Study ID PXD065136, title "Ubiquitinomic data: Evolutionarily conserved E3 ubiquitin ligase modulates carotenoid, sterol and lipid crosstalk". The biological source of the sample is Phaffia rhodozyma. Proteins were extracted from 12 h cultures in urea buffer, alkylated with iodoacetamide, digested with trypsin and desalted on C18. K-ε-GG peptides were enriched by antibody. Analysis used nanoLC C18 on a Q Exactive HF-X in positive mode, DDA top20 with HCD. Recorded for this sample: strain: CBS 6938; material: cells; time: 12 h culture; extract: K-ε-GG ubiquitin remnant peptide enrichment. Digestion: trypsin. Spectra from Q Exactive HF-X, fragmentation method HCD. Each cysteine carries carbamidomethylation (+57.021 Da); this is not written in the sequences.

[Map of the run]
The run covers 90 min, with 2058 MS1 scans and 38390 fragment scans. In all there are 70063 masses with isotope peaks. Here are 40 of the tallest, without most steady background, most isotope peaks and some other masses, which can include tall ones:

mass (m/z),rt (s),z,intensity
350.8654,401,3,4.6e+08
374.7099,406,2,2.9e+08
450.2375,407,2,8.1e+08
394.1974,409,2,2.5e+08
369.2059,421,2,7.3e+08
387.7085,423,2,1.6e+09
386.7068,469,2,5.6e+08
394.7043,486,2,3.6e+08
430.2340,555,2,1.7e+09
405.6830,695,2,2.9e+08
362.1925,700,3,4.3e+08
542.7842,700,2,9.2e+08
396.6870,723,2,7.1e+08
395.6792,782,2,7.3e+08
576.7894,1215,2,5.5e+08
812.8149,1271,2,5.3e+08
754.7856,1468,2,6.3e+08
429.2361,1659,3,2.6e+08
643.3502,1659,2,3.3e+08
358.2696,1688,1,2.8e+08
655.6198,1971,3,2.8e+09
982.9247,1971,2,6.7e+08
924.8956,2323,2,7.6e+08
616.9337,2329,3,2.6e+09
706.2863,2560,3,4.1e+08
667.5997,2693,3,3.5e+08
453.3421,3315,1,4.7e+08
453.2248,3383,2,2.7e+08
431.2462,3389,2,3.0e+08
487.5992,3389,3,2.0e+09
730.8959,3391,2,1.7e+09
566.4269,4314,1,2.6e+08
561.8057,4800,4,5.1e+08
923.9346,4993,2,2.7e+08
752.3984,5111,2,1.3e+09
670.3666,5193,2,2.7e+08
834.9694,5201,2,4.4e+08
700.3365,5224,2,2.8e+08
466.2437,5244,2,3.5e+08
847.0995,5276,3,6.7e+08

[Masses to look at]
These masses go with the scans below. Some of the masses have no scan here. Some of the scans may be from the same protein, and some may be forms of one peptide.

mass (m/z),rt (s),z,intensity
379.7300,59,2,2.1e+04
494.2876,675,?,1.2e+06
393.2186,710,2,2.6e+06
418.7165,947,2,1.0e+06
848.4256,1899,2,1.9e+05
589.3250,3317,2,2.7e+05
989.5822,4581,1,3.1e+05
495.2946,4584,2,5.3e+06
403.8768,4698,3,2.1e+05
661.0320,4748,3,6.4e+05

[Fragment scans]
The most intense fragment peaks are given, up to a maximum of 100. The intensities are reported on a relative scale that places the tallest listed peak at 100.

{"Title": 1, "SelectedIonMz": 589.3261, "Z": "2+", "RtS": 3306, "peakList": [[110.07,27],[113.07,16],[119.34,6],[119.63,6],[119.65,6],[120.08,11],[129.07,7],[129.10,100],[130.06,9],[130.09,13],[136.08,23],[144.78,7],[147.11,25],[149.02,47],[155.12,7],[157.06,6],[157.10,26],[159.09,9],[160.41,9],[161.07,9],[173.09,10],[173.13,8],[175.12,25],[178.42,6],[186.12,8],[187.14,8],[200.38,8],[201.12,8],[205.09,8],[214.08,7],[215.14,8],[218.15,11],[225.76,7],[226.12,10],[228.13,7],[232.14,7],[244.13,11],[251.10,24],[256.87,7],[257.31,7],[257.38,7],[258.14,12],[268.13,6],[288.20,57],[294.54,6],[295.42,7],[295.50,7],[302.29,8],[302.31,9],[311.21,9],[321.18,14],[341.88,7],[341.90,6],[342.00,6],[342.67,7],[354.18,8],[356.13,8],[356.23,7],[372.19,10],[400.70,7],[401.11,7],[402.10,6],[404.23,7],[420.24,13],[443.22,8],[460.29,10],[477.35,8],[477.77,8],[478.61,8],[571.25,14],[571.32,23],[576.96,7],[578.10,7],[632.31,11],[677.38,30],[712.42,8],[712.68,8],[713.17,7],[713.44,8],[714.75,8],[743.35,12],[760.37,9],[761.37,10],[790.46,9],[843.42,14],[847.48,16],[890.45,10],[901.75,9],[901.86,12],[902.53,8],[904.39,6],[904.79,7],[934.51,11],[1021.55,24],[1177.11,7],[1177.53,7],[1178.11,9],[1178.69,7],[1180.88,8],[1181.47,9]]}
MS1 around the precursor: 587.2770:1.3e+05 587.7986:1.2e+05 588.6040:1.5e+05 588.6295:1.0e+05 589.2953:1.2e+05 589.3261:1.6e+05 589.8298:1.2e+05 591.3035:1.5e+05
Assignment: GVSSGLGSIVSSK
Confidence: 0.99
Other candidates: -
Source protein: Cytochrome c oxidase assembly protein COX20, mitochondrial (A0A0F7SFJ8, Phaffia rhodozyma)
Matched peaks: 147.11 [y(1)+], 321.18 [y(3)+], 420.24 [y(4)+], 677.38 [y(7)+], 790.46 [y(8)+], 847.48 [y(9)+], 934.51 [y(10)+], 1021.55 [y(11)+], 157.10 [b(2)+], 244.13 [b(3)+], 130.09 [y(1)-NH3+], 226.12 [b(3)-H2O+], 129.10 [a(2)+], 228.13 [GLG internal], 258.14 [SGL internal]

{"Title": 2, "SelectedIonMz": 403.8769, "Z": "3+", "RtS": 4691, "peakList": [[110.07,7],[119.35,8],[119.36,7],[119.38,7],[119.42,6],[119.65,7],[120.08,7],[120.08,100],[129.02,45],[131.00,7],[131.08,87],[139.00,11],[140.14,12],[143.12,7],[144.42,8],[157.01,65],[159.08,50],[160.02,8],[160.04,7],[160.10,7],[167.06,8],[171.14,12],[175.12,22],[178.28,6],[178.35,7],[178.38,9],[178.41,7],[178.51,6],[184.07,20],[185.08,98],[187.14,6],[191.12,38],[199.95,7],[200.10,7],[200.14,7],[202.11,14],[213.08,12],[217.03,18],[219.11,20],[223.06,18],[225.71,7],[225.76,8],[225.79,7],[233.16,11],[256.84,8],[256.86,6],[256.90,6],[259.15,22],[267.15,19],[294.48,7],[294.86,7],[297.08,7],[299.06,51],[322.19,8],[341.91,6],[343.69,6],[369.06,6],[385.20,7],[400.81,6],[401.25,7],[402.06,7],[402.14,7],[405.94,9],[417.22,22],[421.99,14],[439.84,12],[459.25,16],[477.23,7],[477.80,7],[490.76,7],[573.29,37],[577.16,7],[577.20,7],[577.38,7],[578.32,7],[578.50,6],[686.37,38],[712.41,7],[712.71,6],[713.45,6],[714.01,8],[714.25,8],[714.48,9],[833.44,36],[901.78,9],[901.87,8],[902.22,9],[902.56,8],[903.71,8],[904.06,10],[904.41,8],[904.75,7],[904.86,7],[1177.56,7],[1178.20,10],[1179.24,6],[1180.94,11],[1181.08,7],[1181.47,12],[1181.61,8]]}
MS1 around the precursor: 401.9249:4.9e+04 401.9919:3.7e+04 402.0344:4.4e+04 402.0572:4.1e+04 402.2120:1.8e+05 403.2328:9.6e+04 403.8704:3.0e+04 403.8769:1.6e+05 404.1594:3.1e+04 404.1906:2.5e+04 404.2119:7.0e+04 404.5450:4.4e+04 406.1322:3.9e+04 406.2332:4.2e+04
Assignment: SAAFFLNHFR
Confidence: 0.99
Other candidates: -
Source protein: Conserved ATP/GTP binding protein (A0A0F7SXH9, Phaffia rhodozyma)
Matched peaks: 175.12 [y(1)+], 322.19 [y(2)+], 459.25 [y(3)+], 573.29 [y(4)+], 686.37 [y(5)+], 343.69 [y(5)++], 833.44 [y(6)+], 417.22 [y(6)++], 490.76 [y(7)++], 159.08 [b(2)+], 131.08 [a(2)+], 110.07 [H immonium], 120.08 [F immonium]

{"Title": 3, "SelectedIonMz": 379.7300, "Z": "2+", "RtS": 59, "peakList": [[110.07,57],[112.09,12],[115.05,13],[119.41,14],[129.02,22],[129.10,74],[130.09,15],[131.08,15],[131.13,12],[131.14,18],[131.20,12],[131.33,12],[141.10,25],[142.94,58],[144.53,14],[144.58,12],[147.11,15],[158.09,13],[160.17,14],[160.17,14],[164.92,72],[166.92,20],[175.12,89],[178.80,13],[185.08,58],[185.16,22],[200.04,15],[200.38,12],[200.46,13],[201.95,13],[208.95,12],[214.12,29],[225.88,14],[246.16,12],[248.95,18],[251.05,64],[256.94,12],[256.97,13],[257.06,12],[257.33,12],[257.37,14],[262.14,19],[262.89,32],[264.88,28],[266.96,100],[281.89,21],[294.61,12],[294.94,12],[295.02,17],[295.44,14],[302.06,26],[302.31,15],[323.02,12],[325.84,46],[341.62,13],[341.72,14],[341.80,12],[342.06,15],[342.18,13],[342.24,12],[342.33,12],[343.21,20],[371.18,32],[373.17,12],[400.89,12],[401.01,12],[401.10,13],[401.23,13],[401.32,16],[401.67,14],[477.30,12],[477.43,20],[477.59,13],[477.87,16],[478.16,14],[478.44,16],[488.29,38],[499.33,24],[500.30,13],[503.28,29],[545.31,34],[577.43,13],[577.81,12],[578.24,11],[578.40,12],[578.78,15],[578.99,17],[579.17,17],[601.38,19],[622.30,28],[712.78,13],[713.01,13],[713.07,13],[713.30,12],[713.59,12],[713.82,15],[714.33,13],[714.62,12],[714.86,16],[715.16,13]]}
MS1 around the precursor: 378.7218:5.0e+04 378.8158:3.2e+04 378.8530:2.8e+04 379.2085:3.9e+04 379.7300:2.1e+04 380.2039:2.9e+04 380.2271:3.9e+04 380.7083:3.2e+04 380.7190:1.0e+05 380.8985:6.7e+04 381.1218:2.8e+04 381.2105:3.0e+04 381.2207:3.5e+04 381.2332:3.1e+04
Assignment: no reliable match

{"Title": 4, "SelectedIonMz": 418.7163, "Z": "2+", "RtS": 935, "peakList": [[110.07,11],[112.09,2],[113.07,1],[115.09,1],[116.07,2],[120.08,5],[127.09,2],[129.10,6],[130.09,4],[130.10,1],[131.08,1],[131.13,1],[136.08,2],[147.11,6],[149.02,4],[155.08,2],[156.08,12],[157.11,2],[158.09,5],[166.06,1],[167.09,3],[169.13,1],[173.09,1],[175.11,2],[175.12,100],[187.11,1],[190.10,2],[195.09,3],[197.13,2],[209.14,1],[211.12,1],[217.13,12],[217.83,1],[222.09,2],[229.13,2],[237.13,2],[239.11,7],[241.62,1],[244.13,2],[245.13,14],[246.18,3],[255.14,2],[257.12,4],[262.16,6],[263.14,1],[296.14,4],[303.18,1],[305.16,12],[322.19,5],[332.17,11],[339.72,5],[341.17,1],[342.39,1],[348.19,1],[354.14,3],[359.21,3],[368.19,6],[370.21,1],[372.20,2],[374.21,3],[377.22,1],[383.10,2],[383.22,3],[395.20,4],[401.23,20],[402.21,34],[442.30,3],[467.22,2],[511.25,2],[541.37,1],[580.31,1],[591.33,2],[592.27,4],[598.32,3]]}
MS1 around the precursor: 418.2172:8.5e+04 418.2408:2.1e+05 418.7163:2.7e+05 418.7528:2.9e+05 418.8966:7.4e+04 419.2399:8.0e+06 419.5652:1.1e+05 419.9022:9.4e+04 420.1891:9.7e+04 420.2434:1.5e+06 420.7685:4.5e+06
Assignment: THDILTH
Confidence: 0.80
Other candidates: -
Source protein: Mitochondrial ribosomal protein S10 (A0A0F7SWZ8, Phaffia rhodozyma), if the peptide is right
Matched peaks: 156.08 [y(1)+], 257.12 [y(2)+], 370.21 [y(3)+], 598.32 [y(5)+], 368.19 [y(6)++], 239.11 [b(2)+], 354.14 [b(3)+], 467.22 [b(4)+], 580.31 [b(5)+], 211.12 [a(2)+], 110.07 [H immonium]

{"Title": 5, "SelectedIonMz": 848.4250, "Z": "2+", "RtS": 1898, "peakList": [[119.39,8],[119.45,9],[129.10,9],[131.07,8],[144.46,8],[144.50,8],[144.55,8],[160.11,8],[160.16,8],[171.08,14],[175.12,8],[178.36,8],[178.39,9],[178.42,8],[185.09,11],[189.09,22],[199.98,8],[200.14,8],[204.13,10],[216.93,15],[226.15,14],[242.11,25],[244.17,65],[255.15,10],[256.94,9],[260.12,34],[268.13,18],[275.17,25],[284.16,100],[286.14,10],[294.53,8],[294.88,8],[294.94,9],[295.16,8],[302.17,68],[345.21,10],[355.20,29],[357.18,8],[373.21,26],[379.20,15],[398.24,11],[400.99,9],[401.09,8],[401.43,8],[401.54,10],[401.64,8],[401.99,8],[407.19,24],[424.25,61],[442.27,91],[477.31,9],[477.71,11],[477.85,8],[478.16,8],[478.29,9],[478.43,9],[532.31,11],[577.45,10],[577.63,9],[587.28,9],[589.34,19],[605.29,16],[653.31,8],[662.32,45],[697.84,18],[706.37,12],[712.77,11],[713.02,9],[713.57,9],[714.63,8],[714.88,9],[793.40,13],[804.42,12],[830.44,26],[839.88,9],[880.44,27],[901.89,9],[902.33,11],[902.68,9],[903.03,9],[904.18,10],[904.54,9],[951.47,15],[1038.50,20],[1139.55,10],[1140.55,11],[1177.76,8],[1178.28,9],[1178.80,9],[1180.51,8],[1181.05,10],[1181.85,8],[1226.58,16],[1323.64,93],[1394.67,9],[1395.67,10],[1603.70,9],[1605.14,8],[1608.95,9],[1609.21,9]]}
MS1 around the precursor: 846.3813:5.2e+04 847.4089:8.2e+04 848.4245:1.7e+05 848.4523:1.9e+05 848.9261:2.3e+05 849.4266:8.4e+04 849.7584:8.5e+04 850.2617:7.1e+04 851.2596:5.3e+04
Assignment: STIAPSTSASSSSSGIAGK
Confidence: 0.99
Other candidates: -
Source protein: Cytochrome c oxidase assembly protein COX20, mitochondrial (A0A0F7SFJ8, Phaffia rhodozyma)
Matched peaks: 204.13 [y(2)+], 275.17 [y(3)+], 532.31 [y(6)+], 706.37 [y(8)+], 793.40 [y(9)+], 880.44 [y(10)+], 951.47 [y(11)+], 1038.50 [y(12)+], 1139.55 [y(13)+], 1226.58 [y(14)+], 1323.64 [y(15)+], 662.32 [y(15)++], 1394.67 [y(16)+], 697.84 [y(16)++], 189.09 [b(2)+], 302.17 [b(3)+], 373.21 [b(4)+], 129.10 [y(1)-H2O+], 653.31 [y(15)-H2O++], 171.08 [b(2)-H2O+], 284.16 [b(3)-H2O+], 355.20 [b(4)-H2O+], 345.21 [a(4)+], 242.11 [TSA-H2O internal], 260.12 [TSA internal], 268.13 [PST-H2O internal], 286.14 [PST internal], 357.18 [APST internal], 1140.55 [y(13)+ 13C], 1395.67 [y(16)+ 13C]

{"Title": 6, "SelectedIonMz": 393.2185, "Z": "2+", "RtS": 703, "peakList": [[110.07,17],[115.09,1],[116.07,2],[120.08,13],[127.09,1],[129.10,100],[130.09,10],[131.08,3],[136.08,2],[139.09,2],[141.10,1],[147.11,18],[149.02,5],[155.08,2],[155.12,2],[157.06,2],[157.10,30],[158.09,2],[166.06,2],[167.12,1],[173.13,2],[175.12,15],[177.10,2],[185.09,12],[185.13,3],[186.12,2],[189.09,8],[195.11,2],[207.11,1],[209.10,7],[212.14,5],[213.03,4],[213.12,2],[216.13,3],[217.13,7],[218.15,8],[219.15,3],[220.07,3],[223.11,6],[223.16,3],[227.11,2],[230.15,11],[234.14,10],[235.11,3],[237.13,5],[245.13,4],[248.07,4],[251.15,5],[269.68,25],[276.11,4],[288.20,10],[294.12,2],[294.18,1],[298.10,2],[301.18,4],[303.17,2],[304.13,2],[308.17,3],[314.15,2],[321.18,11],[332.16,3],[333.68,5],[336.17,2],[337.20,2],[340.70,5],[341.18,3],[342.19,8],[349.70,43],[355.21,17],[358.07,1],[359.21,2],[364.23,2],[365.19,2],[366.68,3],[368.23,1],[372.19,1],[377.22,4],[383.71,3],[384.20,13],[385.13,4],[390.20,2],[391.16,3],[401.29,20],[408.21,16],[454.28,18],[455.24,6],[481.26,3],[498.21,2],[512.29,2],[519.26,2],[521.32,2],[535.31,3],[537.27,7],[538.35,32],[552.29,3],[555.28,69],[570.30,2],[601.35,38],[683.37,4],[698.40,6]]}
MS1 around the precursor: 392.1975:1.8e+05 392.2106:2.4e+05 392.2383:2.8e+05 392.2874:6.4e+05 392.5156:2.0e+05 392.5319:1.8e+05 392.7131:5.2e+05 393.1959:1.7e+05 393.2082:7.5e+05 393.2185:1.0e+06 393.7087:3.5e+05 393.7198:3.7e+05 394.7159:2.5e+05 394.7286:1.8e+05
Assignment: SPFVHAK
Confidence: 0.99
Other candidates: -
Source protein: Mitochondrial ribosomal protein S10 (A0A0F7SWZ8, Phaffia rhodozyma)
Matched peaks: 147.11 [y(1)+], 218.15 [y(2)+], 355.21 [y(3)+], 454.28 [y(4)+], 601.35 [y(5)+], 301.18 [y(5)++], 698.40 [y(6)+], 349.70 [y(6)++], 185.09 [b(2)+], 332.16 [b(3)+], 129.10 [y(1)-H2O+], 130.09 [y(1)-NH3+], 337.20 [y(3)-H2O+], 314.15 [b(3)-H2O+], 157.10 [a(2)+], 308.17 [VHA internal], 384.20 [FVH internal], 455.24 [FVHA internal], 481.26 [PFVH internal], 552.29 [PFVHA internal], 110.07 [H immonium], 120.08 [F immonium]

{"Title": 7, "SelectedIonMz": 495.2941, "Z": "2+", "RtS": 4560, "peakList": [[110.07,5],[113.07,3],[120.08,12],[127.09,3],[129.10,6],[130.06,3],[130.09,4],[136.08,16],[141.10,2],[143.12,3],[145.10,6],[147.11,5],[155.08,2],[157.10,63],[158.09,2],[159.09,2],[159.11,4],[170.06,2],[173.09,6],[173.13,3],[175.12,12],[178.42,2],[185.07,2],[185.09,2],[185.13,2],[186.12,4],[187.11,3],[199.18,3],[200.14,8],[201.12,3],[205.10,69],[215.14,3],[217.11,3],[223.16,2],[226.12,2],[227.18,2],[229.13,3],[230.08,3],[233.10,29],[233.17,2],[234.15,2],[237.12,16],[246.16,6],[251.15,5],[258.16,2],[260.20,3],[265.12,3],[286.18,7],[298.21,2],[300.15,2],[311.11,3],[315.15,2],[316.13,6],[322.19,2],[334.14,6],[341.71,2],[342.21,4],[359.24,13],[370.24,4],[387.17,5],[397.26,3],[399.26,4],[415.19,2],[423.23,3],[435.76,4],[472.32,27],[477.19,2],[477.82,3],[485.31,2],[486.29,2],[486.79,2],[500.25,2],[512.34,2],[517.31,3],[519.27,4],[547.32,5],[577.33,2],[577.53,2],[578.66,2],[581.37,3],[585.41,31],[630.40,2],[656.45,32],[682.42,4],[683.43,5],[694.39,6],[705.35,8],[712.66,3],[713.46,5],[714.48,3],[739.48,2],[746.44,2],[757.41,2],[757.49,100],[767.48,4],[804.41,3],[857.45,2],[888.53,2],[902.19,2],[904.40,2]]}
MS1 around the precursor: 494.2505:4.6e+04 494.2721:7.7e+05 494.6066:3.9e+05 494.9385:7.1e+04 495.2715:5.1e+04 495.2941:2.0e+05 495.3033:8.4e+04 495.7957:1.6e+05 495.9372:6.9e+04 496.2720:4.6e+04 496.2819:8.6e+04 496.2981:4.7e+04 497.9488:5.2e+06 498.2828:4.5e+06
Assignment: TMTALLLAR
Confidence: 0.99
Other candidates: -
Source protein: Ca2-binding ef-hand superfamily protein (A0A0F7SM50, Phaffia rhodozyma)
Matched peaks: 175.12 [y(1)+], 246.16 [y(2)+], 359.24 [y(3)+], 472.32 [y(4)+], 585.41 [y(5)+], 656.45 [y(6)+], 757.49 [y(7)+], 888.53 [y(8)+], 233.10 [b(2)+], 334.14 [b(3)+], 158.09 [y(1)-NH3+], 229.13 [y(2)-NH3+], 342.21 [y(3)-NH3+], 739.48 [y(7)-H2O+], 370.24 [y(7)-H2O++], 435.76 [y(8)-H2O++], 316.13 [b(3)-H2O+], 387.17 [b(4)-H2O+], 500.25 [b(5)-H2O+], 205.10 [a(2)+], 486.29 [precursor-H2O++], 145.10 [TA-CO internal], 155.08 [TA-H2O internal], 173.09 [TA internal], 185.13 [AL internal], 199.18 [LL-CO internal], 227.18 [LL internal], 286.18 [TAL internal], 298.21 [ALL internal], 399.26 [TALL internal], 486.79 [precursor-H2O++ 13C]

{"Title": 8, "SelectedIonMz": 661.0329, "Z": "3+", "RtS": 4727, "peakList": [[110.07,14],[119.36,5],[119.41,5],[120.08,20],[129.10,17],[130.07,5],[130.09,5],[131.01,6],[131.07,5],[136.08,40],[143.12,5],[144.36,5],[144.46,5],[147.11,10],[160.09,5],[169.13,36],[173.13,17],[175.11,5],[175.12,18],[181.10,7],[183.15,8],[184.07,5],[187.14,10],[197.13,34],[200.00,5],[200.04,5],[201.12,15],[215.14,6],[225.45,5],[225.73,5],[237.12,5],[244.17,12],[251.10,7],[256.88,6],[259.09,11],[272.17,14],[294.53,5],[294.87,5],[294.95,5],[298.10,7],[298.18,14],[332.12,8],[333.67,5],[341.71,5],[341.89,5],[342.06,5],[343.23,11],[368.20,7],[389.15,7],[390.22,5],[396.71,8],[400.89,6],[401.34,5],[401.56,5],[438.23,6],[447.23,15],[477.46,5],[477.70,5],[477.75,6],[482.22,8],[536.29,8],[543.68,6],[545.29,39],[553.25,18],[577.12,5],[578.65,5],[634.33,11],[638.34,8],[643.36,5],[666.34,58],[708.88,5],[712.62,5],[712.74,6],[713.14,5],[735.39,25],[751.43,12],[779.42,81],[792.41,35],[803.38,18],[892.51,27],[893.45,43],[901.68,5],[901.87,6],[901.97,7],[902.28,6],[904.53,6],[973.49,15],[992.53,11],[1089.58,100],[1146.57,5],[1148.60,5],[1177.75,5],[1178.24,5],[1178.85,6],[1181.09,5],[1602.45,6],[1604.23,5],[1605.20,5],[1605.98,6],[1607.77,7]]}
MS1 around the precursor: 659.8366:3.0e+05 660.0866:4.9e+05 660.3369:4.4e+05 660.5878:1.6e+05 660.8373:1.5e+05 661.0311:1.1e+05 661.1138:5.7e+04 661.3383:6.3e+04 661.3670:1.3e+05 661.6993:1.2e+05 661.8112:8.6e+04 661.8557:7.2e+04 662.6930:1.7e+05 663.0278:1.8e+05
Assignment: HCALALLIPVTGPTQHPR
Confidence: 0.99
Other candidates: -
Source protein: Mitochondrial ribosomal protein S10 (A0A0F7SWZ8, Phaffia rhodozyma)
Matched peaks: 175.12 [y(1)+], 272.17 [y(2)+], 638.34 [y(5)+], 735.39 [y(6)+], 368.20 [y(6)++], 792.41 [y(7)+], 396.71 [y(7)++], 893.45 [y(8)+], 447.23 [y(8)++], 992.53 [y(9)+], 1089.58 [y(10)+], 545.29 [y(10)++], 298.10 [b(2)+], 482.22 [b(4)+], 553.25 [b(5)+], 666.34 [b(6)+], 333.67 [b(6)++], 779.42 [b(7)+], 390.22 [b(7)++], 892.51 [b(8)+], 438.23 [y(8)-H2O++], 536.29 [y(10)-H2O++], 751.43 [a(7)+], 169.13 [PV-CO internal], 173.13 [VT-CO internal], 197.13 [PV internal], 201.12 [VT internal], 298.18 [PVT internal], 110.07 [H immonium]

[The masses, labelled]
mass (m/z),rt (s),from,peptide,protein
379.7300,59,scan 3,no label,-
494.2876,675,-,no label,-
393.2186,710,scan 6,SPFVHAK,Mitochondrial ribosomal protein S10 (A0A0F7SWZ8)
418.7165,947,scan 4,THDILTH (uncertain),"Mitochondrial ribosomal protein S10 (A0A0F7SWZ8), if the peptide is right"
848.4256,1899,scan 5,STIAPSTSASSSSSGIAGK,"Cytochrome c oxidase assembly protein COX20, mitochondrial (A0A0F7SFJ8)"
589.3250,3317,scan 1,GVSSGLGSIVSSK,"Cytochrome c oxidase assembly protein COX20, mitochondrial (A0A0F7SFJ8)"
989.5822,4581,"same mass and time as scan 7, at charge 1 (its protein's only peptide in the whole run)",TMTALLLAR,Ca2-binding ef-hand superfamily protein (A0A0F7SM50) (rests on one peptide)
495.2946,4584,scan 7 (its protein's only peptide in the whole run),TMTALLLAR,Ca2-binding ef-hand superfamily protein (A0A0F7SM50) (rests on one peptide)
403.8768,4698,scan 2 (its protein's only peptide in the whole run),SAAFFLNHFR,Conserved ATP/GTP binding protein (A0A0F7SXH9) (rests on one peptide)
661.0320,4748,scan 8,HCALALLIPVTGPTQHPR,Mitochondrial ribosomal protein S10 (A0A0F7SWZ8)

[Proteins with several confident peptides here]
- Scans 1 and 5: 2 peptides of Cytochrome c oxidase assembly protein COX20, mitochondrial (A0A0F7SFJ8, Phaffia rhodozyma). These scans cover residues 259-277 and 554-566 of its 597 residues.
- Scans 6 and 8: 2 peptides of Mitochondrial ribosomal protein S10 (A0A0F7SWZ8, Phaffia rhodozyma). These scans cover residues 124-141 and 151-157 of its 329 residues. Scan 4 may belong here too.